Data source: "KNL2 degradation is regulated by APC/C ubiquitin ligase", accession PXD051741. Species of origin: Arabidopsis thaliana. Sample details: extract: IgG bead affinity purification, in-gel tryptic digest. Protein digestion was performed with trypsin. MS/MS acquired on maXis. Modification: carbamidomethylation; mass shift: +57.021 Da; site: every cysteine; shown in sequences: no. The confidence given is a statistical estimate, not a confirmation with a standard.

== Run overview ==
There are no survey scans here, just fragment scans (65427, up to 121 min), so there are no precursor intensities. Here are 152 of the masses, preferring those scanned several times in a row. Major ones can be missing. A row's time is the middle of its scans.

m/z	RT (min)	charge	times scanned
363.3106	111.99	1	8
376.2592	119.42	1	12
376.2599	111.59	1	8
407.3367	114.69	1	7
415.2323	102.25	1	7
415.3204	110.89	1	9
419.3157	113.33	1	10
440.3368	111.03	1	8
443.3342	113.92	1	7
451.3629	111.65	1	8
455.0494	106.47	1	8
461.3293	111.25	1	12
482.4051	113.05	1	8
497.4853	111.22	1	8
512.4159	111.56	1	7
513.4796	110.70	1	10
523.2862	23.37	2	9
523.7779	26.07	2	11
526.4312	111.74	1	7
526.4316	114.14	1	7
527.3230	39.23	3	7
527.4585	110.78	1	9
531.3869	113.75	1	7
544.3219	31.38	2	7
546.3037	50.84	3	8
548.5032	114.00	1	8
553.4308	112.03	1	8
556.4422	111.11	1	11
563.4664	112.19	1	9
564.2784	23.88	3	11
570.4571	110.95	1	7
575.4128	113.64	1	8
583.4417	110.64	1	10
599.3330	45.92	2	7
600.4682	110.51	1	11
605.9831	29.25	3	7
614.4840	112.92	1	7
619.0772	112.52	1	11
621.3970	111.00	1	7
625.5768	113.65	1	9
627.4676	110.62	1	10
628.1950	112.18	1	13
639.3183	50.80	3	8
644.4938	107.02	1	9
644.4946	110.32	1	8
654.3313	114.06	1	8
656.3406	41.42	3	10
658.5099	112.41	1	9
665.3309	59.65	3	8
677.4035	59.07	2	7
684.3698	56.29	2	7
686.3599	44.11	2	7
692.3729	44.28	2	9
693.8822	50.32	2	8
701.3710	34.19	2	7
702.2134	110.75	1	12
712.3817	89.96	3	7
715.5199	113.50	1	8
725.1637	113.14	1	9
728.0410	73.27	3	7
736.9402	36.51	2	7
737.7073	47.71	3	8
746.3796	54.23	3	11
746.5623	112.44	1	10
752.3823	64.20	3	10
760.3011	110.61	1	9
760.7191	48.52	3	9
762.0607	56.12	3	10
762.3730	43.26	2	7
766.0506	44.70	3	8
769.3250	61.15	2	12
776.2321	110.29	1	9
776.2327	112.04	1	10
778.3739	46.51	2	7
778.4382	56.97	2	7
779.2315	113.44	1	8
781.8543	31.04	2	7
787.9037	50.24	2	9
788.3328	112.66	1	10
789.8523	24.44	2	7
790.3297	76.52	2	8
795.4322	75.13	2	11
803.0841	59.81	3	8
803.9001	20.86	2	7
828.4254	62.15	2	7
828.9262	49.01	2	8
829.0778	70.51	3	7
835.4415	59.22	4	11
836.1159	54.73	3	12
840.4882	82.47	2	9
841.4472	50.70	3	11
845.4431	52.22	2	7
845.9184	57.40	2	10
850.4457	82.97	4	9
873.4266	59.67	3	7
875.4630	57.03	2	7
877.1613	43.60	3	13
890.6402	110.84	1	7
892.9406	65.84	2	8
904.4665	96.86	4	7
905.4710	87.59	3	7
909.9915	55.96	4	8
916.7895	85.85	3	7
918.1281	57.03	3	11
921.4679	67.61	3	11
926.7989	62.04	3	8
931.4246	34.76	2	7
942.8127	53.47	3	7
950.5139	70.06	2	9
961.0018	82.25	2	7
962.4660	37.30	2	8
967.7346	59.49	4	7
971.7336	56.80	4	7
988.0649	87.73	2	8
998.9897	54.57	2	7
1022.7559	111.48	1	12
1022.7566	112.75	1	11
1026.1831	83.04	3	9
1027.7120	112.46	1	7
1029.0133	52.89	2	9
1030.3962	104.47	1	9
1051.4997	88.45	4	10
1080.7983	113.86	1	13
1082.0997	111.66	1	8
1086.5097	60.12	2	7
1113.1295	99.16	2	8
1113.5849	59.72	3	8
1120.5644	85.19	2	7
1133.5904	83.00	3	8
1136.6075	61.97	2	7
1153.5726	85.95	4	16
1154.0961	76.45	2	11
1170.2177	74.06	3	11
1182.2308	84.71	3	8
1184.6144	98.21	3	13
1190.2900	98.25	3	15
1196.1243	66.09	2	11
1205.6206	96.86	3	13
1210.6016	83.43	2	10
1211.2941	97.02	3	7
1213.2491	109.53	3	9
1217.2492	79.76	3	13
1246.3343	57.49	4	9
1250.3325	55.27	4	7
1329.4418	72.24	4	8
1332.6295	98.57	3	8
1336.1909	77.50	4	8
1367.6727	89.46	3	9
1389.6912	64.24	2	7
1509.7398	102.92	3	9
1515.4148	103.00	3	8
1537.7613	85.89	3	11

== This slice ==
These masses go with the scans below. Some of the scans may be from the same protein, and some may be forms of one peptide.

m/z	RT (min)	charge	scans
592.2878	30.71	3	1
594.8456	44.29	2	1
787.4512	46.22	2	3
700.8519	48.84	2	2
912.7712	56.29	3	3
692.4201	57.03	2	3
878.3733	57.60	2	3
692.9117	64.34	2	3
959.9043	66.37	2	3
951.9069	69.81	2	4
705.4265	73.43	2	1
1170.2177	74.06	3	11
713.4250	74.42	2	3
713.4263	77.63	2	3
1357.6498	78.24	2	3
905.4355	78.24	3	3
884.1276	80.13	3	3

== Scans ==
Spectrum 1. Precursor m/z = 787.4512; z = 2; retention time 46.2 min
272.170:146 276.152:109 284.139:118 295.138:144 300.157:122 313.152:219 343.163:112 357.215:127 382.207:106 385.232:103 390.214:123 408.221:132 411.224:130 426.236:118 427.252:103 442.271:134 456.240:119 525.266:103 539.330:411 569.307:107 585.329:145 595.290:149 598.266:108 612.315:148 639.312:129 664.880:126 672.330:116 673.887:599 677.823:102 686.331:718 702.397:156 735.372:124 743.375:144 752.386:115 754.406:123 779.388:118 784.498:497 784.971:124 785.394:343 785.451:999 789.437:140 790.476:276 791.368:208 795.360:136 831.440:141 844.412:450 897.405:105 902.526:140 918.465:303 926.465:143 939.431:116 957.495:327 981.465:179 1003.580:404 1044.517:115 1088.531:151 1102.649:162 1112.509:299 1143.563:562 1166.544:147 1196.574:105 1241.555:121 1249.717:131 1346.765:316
Matches:
1. NLPFVTTNIDALKK 90%
Peak annotations: y12^2 673.887 | y9 1003.580 | y12 1346.765 | y10 1102.649 | y8 902.526 | y11 1249.717 | y12-H2O^2 664.880

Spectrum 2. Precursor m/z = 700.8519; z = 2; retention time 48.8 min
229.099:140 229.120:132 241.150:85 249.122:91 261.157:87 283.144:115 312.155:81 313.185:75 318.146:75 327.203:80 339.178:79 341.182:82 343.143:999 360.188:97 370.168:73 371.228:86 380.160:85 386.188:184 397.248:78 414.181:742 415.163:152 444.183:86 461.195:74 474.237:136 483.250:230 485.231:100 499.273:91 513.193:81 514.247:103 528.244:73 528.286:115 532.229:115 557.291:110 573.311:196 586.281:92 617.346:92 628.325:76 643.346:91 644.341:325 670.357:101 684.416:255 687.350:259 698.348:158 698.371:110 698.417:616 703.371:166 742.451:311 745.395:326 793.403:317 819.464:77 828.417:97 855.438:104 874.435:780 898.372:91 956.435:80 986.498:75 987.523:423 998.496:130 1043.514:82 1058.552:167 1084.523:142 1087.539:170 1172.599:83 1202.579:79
Matches:
1. (+26)-MANAIETAVNQGR 90%
Peak annotations: b3 343.143 | y8 874.435 | b4 414.181 | y9 987.523 | y7 745.395 | y6 644.341 | y5 573.311 | a4 386.188 | y10 1058.552 | b2 229.099 | y4 474.237 | y11 1172.599

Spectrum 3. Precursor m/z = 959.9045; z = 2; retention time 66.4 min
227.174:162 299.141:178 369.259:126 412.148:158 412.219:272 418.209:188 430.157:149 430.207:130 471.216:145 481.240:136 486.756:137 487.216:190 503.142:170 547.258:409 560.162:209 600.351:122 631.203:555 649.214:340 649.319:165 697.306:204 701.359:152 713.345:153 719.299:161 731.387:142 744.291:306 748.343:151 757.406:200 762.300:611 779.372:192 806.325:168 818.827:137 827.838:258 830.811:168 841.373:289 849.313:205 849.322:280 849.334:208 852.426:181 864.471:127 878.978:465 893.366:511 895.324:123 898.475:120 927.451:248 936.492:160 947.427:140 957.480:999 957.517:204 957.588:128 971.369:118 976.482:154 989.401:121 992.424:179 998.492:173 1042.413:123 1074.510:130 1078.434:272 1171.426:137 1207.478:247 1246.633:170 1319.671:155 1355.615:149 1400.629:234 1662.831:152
Matches:
1. EM(ox)EDGALSSAAEEGNFVF 90%
Peak annotations: b7 762.300 | b6-H2O 631.203 | b6 649.214 | b7-H2O 744.291 | y7 841.373 | b11 1078.434 | y3 412.219 | b12 1207.478 | b5-H2O 560.162 | b8 849.334 | int(GNFV) 418.209 | b4-H2O 503.142 | int(EEGN) 430.157 | b10-H2O 989.401

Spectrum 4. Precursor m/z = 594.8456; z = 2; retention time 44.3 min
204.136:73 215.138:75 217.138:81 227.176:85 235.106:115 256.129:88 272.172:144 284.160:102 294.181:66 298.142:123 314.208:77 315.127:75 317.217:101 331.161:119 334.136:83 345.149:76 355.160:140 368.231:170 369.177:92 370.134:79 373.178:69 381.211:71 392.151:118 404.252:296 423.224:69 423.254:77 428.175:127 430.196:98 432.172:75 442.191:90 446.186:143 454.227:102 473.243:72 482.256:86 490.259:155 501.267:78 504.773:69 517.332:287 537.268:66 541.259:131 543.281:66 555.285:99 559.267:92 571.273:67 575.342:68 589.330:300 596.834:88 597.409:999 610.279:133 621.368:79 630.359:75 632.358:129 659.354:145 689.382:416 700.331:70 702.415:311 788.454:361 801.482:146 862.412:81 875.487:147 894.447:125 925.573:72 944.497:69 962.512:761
Matches:
1. LISSVGDISLGK 99%
Peak annotations: y10 962.512 | y7 689.382 | y8 788.454 | y4 404.252 | y5 517.332 | y9 875.487 | y6 632.358 | int(SSVG) 331.161 | y3 317.217 | b2 227.176 | b3 314.208 | y2 204.136 | y10-NH3^2 473.243 | y10-H2O 944.497

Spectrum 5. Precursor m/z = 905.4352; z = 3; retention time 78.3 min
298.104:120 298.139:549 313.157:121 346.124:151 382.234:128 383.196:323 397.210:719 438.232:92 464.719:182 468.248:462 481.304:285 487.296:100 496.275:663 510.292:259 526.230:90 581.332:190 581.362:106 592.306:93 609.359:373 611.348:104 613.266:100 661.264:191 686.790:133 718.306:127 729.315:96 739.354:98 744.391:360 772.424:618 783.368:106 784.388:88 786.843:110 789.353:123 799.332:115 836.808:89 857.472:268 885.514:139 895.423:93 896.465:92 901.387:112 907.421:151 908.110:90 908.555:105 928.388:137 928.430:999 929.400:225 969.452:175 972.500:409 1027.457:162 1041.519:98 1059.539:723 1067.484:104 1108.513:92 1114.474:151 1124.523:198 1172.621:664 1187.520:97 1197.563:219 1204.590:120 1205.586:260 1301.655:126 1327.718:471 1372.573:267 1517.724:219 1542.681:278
Matches:
1. AVPAEPMSWEVSEELSDLYAIYSK 99%
Peak annotations: y9 1059.539 | y3 397.210 | y10 1172.621 | int(PAE) 298.139 | b5 468.248 | y8 972.500 | y6 744.391 | b14 1542.681 | y7 857.472 | y4 510.292 | b11 1197.563 | y13 1517.724 | y5 581.332 | b9 969.452 | int(SEE) 346.124 | y11 1301.655 | b8 783.368 | int(PAEPMS) 613.266 | y9-H2O 1041.519 | int(PAEPM) 526.230

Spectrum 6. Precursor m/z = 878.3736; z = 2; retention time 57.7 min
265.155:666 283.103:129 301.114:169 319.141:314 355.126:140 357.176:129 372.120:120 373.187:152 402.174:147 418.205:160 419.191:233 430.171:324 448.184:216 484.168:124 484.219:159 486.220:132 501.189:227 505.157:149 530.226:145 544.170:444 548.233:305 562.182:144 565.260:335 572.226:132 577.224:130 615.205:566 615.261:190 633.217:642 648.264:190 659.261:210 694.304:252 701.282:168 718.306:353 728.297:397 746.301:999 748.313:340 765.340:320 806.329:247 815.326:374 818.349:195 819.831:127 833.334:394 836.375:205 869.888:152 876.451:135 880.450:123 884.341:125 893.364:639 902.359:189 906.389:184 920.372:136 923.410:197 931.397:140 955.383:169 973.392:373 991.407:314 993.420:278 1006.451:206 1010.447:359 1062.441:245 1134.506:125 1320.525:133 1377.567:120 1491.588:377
Matches:
1. EMEDGALSSAAEEGNFV 99%
Peak annotations: b7 746.301 | y2 265.155 | b6 633.217 | b6-H2O 615.205 | b5-H2O 544.170 | b7-H2O 728.297 | b8 833.334 | b15 1491.588 | b8-H2O 815.326 | b10-H2O 973.392 | y10 1010.447 | a7 718.306 | y7-NH3 748.313 | y5 565.260 | y7 765.340 | int(GNF) 319.141 | b10 991.407 | y5-NH3 548.233 | y10-NH3 993.420 | y6 694.304 | b11 1062.441 | y4-NH3 419.191 | int(EGNF) 448.184 | y8 836.375 | y9 923.410 | b9-H2O 902.359 | y9-NH3 906.389 | int(EGN) 301.114 | y4-H2O 418.205 | b4 505.157 | b5 562.182 | b9 920.372 | b13 1320.525 | int(EGN-H2O) 283.103 | int(DGAL) 357.176 | b3-H2O 372.120

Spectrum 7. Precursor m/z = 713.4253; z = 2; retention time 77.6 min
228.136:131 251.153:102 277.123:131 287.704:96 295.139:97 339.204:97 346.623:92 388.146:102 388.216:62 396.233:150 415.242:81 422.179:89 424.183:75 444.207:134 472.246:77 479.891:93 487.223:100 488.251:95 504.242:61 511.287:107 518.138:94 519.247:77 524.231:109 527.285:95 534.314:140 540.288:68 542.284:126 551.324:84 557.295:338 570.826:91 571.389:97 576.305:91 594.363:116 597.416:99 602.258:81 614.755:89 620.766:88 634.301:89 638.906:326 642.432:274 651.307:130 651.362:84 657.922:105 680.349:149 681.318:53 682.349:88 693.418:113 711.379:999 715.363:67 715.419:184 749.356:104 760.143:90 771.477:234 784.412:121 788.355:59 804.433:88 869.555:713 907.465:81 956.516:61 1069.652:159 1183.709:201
Matches:
1. (ac)-LSNSLVQAVALLR 85%
2. other 15%
Peak annotations: y8 869.555 | b5 557.295 | y6 642.432 | y11 1183.709 | y10 1069.652 | b4 444.207 | b7 784.412 | y5 571.389

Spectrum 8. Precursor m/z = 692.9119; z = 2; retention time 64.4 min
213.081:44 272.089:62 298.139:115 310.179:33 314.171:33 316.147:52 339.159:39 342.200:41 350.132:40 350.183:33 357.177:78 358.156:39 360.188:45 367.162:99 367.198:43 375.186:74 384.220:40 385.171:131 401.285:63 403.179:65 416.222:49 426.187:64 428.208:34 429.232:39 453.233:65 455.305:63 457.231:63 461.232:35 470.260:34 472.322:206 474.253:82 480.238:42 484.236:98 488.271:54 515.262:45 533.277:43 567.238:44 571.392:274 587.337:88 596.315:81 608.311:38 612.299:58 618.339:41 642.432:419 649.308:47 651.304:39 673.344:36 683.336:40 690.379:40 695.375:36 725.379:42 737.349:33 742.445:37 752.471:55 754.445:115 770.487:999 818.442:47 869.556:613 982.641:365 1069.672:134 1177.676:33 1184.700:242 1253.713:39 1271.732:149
Compared with scan 7, this peptide measures about 41.03 Da lighter. The peaks in common include that scan's y5, y6, y8 and y10. Moved by the same mass: scan 7's b4 to 403.179.
Matches:
1. LSN(deam)SLVQAVALLR 99%
Peak annotations: y7 770.487 | y8 869.556 | y6 642.432 | y9 982.641 | y5 571.392 | y11 1184.700 | y4 472.322 | y12 1271.732 | y10 1069.672 | b4-H2O 385.171 | b3-H2O 298.139 | a4 375.186 | b4 403.179 | y3 401.285 | b3 316.147 | b7-H2O 725.379 | y12-H2O 1253.713

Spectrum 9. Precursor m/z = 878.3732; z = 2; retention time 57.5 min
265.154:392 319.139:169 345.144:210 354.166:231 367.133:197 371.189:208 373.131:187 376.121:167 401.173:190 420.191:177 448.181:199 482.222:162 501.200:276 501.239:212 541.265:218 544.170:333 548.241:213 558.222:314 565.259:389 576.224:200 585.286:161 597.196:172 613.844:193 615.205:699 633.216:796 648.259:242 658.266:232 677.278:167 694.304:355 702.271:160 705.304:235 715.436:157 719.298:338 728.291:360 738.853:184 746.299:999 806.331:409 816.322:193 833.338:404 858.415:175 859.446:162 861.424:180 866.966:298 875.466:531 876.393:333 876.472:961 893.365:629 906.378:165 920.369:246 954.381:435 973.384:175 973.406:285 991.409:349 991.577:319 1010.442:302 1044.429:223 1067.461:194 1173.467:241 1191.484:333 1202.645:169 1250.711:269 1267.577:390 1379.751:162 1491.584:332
Same precursor as scan 6 and at about the same time. Shared peaks include scan 6's b8, b9, b10, b15, y2, y5, y6 and y10.
Matches:
1. EMEDGALSSAAEEGNFV 99%
Peak annotations: b7 746.299 | b6 633.216 | b6-H2O 615.205 | b8 833.338 | y2 265.154 | y5 565.259 | b7-H2O 728.291 | y6 694.304 | b10 991.409 | b5-H2O 544.170 | b12 1191.484 | b15 1491.584 | y10 1010.442 | b9 920.369 | b12-H2O 1173.467 | b11-H2O 1044.429 | y5-NH3 548.241 | int(EGNF) 448.181 | b10-H2O 973.384 | int(GNF) 319.139 | y6-NH3 677.278 | y9-NH3 906.378

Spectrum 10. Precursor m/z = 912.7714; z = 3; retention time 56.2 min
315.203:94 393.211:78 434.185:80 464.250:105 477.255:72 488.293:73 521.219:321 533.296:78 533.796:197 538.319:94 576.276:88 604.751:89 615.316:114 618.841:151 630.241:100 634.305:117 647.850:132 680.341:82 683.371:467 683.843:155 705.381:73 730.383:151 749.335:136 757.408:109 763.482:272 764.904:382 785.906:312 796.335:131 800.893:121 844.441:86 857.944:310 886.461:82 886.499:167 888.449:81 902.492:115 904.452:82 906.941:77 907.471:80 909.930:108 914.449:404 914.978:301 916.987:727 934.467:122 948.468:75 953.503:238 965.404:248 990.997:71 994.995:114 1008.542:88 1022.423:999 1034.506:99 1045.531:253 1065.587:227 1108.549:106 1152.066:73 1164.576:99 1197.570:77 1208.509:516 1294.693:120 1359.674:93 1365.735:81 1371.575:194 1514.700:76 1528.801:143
Matches:
1. ISDRPTSPVILDAYWGSEDISGDDK 90%
Peak annotations: y10 1022.423 | y11 1208.509 | b13^2 683.371 | b14^2 764.904 | y5 521.219 | b15^2 857.944 | y9 965.404 | b9 953.503 | b10^2 533.796 | y12 1371.575 | b14 1528.801 | y7 749.335 | b12^2 647.850 | b12 1294.693 | y6 634.305 | b20^2 1108.549 | int(PVILD) 538.319 | y11^2 604.751 | b16^2 886.461 | b13 1365.735 | y4 434.185 | b21^2 1152.066 | b9^2 477.255

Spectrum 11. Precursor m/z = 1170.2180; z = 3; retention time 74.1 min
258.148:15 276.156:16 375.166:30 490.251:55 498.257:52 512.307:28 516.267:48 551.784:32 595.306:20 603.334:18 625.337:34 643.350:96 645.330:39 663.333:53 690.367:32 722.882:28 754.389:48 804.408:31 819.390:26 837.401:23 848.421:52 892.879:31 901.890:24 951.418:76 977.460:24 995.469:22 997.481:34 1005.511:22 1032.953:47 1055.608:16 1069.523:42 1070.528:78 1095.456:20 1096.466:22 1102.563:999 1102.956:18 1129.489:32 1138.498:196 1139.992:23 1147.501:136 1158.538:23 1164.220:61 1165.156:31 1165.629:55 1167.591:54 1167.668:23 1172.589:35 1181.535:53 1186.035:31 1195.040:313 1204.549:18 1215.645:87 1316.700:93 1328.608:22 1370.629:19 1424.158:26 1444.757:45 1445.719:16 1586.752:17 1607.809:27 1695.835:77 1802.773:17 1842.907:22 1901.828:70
Matches:
1. TVSDIFSSGTGEFDETEVYQTIPSDLSIDVEK 99%
Peak annotations: y10 1102.563 | y12 1316.700 | y11 1215.645 | b18 1901.828 | parent-H2O^3 1164.220 | y4 490.251 | b6 663.333 | b12 1181.535 | b5-H2O 498.257 | b5 516.267 | y13 1444.757 | b6-H2O 645.330 | y10^2 551.784 | y6 690.367 | y14^2 804.408 | y13^2 722.882 | y14 1607.809 | b8-H2O 819.390 | b10-H2O 977.460 | b8 837.401 | b10 995.469 | b13 1328.608 | y9 1005.511 | y5 603.334 | b17 1802.773 | y2 276.156 | y2-H2O 258.148

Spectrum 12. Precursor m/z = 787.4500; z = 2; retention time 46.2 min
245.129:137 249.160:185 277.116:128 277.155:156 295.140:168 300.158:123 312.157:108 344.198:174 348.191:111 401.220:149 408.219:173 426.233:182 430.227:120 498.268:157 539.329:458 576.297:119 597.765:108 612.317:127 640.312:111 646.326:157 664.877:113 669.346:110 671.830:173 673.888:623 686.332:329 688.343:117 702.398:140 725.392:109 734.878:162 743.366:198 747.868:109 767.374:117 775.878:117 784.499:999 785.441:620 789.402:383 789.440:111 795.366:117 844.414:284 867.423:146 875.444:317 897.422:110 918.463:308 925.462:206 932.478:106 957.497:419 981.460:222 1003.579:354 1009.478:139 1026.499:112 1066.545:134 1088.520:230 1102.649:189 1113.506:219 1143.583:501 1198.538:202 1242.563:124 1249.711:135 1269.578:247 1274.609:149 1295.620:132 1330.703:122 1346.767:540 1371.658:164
The same precursor as scan 1 and at about the same time. The peaks in common include scan 1's y9, y10, y11, y12 and y12^2.
Matches:
1. NLPFVTTNIDALKK 90%
Peak annotations: y12^2 673.888 | y12 1346.767 | y9 1003.579 | y10 1102.649 | y11 1249.711 | y12-H2O^2 664.877

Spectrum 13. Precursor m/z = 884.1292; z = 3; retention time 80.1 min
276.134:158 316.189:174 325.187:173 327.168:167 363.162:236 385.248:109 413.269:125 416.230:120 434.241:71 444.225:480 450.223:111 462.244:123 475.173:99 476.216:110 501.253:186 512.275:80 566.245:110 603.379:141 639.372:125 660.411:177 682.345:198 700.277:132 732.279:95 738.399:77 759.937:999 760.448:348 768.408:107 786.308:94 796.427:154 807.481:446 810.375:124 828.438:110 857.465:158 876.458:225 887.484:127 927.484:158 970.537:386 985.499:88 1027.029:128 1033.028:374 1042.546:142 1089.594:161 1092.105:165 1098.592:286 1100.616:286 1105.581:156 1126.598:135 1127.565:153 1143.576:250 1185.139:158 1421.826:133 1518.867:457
Matches: no reliable match

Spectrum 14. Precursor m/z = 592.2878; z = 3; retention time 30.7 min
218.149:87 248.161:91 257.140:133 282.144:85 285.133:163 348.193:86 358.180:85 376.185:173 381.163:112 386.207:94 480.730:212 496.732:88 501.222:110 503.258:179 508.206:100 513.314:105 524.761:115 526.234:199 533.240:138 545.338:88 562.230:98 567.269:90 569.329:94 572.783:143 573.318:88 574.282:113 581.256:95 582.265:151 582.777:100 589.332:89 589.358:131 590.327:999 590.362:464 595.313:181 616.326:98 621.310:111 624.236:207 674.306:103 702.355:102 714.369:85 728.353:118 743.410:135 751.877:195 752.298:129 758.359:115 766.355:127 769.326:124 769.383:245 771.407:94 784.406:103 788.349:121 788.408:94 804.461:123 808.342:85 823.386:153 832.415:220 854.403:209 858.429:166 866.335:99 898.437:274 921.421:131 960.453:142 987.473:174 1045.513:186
Matches: no confident match

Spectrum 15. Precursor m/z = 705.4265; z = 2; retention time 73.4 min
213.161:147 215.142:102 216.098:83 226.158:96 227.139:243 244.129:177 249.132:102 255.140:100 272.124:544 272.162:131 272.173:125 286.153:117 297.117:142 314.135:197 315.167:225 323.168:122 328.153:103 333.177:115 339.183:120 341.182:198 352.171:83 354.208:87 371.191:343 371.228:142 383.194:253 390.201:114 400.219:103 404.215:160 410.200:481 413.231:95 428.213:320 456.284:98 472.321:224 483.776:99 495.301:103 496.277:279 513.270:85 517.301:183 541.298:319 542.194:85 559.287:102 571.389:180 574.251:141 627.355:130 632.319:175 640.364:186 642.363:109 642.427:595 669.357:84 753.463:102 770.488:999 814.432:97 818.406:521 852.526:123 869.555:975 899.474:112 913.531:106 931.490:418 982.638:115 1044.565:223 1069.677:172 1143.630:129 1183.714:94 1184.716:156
Relative to scan 7, this peptide measures about 16.00 Da lighter. Recurring here: scan 7's y5, y6, y8 and y11. Moved by the same mass: that scan's b4 to 428.213, b5 to 541.298.
Matches:
1. (+26)-LSNSLVQAVALLR 90%
Peak annotations: y7 770.488 | y8 869.555 | y6 642.427 | b4-H2O 410.200 | b4 428.213 | b5 541.298 | b2 227.139 | int(NSL) 315.167 | y4 472.321 | b3 341.182 | b6 640.364 | y5 571.389 | y10 1069.677 | int(LV) 213.161 | y12-NH3^2 627.355 | y8-NH3 852.526 | b3-H2O 323.168 | y9 982.638 | a4 400.219 | y7-NH3 753.463 | y11 1183.714

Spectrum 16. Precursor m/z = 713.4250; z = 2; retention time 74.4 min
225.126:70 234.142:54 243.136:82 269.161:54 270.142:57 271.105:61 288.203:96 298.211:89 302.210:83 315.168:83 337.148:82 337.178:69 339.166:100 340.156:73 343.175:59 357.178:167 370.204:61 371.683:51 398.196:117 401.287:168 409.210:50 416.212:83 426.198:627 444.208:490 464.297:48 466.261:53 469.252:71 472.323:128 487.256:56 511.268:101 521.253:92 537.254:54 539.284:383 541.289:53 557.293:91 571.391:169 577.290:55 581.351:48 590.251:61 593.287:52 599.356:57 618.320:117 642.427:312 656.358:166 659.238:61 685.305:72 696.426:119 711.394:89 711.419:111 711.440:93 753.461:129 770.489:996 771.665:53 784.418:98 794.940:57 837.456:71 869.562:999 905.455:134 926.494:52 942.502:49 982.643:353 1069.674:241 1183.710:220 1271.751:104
Same precursor as scan 7, but 3 min earlier. Shared peaks include that scan's b4, b5, b7, y5, y6, y8, y10 and y11.
Matches:
1. (ac)-LSNSLVQAVALLR 90%
Peak annotations: y8 869.562 | y7 770.489 | b4-H2O 426.198 | b4 444.208 | b5-H2O 539.284 | y9 982.643 | y6 642.427 | y10 1069.674 | y11 1183.710 | y5 571.391 | y3 401.287 | b3 357.178 | b6 656.358 | y7-NH3 753.461 | y4 472.323 | b3-H2O 339.166 | b7 784.418 | y2 288.203 | b5 557.293 | int(ALL) 298.211 | a4 416.212 | int(NSL) 315.168 | b2 243.136 | b3-NH3 340.156 | b8-H2O 837.456 | b2-H2O 225.126

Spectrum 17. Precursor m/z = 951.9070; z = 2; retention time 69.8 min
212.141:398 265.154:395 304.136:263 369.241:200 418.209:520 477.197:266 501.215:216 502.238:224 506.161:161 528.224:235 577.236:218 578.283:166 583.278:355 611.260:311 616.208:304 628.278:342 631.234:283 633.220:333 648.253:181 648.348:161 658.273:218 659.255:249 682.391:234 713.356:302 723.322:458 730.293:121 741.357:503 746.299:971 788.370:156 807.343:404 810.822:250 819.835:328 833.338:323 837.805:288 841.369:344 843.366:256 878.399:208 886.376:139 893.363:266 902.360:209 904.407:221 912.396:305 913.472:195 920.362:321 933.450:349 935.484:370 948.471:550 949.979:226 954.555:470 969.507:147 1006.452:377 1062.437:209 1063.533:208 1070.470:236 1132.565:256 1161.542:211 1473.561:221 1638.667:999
Relative to scan 3, this peptide measures about 15.99 Da lighter. Shared peaks include scan 3's y7. Moved by the same mass: scan 3's b6 to 633.220, b7 to 746.299, b8 to 833.338, b11 to 1062.437.
Matches:
1. EMEDGALSSAAEEGNFVF 90%
Peak annotations: b16 1638.667 | b7 746.299 | int(GNFV) 418.209 | y2 265.154 | y5 583.278 | y7 841.369 | b6 633.220 | b8 833.338 | b9 920.362 | y8 912.396 | y10 1070.470 | b15-H2O 1473.561 | b9-H2O 902.360 | b11 1062.437

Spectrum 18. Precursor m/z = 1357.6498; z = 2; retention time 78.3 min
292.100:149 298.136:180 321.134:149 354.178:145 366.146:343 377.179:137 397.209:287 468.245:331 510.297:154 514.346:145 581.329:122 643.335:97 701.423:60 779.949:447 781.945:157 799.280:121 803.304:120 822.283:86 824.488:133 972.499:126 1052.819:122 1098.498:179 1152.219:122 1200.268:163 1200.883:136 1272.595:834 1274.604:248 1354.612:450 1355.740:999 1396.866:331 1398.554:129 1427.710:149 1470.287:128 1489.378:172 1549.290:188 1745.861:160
The same neutral mass as scan 5, at another charge and at about the same time. Shared peaks include that scan's b5, y3, y4, y5 and y8.
Matches:
1. AVPAEPMSWEVSEELSDLYAIYSK 90%
Peak annotations: y22^2 1272.595 | b5 468.245 | y3 397.209 | b10 1098.498 | y15 1745.861 | y4 510.297 | y8 972.499 | y5 581.329

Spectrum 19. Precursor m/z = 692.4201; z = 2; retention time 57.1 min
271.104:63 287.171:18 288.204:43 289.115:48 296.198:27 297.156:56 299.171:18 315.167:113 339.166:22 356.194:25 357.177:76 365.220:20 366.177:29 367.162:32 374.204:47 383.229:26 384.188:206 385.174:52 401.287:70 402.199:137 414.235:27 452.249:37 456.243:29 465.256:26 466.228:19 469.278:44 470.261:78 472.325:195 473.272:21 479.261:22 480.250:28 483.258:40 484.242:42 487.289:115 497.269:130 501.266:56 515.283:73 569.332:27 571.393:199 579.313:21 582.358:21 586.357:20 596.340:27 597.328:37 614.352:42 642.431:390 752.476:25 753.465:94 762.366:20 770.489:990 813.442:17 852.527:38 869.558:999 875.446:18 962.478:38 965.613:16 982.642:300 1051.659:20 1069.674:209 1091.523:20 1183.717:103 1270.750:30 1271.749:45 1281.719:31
Against scan 8, this peptide measures about 0.98 Da lighter. Recurring here: scan 8's y3, y4, y5, y6, y7, y8, y9 and y10. Shifted by that mass: that scan's b3 to 315.167, b4 to 402.199, y11 to 1183.717, y12 to 1270.750.
Matches:
1. LSNSLVQAVALLR 99%
Peak annotations: y8 869.558 | y7 770.489 | y6 642.431 | y9 982.642 | y10 1069.674 | b4-H2O 384.188 | y5 571.393 | y4 472.325 | b4 402.199 | b5-H2O 497.269 | a5 487.289 | b3 315.167 | y11 1183.717 | y7-NH3 753.465 | b5 515.283 | y3 401.287 | int(SNS-H2O) 271.104 | b3-H2O 297.156 | b4-NH3 385.174 | int(SNS) 289.115 | a4 374.204 | y12 iso1 1271.749 | y2 288.204 | b6 614.352 | y8-NH3 852.527 | b6-NH3 597.328 | y12 1270.750 | b6-H2O 596.340 | int(NSLV) 414.235 | y10-H2O 1051.659 | a6 586.357 | int(VQA) 299.171 | a3 287.171 | b8 813.442 | y9-NH3 965.613

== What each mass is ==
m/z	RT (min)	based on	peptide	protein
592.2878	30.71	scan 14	not assigned	-
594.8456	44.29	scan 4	LISSVGDISLGK	SUVR2
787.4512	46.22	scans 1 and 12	NLPFVTTNIDALKK	SUVR2
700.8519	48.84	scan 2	(+26)-MANAIETAVNQGR	TIC110
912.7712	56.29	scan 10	ISDRPTSPVILDAYWGSEDISGDDK	SUVR2
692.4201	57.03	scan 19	LSNSLVQAVALLR	TIC110
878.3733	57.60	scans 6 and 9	EMEDGALSSAAEEGNFV	TIC110
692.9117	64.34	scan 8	LSN(deam)SLVQAVALLR	TIC110
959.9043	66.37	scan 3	EM(ox)EDGALSSAAEEGNFVF	TIC110
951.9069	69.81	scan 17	EMEDGALSSAAEEGNFVF	TIC110
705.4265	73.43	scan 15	(+26)-LSNSLVQAVALLR	TIC110
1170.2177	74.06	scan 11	TVSDIFSSGTGEFDETEVYQTIPSDLSIDVEK	TIC110
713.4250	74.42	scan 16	(ac)-LSNSLVQAVALLR	TIC110
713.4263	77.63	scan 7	(ac)-LSNSLVQAVALLR	TIC110
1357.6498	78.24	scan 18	AVPAEPMSWEVSEELSDLYAIYSK	TIC110
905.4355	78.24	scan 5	AVPAEPMSWEVSEELSDLYAIYSK	TIC110
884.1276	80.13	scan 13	not assigned	-

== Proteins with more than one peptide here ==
- Scans 1, 4, 10 and 12: 3 peptides of Probable inactive histone-lysine N-methyltransferase SUVR2 (SUVR2, Q9FNC7). These scans cover residues 323-336, 389-400 and 594-618 of its 717 residues.
- Scans 2, 3, 5, 6, 7, 8, 9, 11, 15, 16, 17, 18 and 19: 6 peptides of Protein TIC110, chloroplastic (TIC110, Q8LPR9). These scans cover residues 827-839, 871-902, 915-927, 947-970 and 999-1016 of its 1016 residues.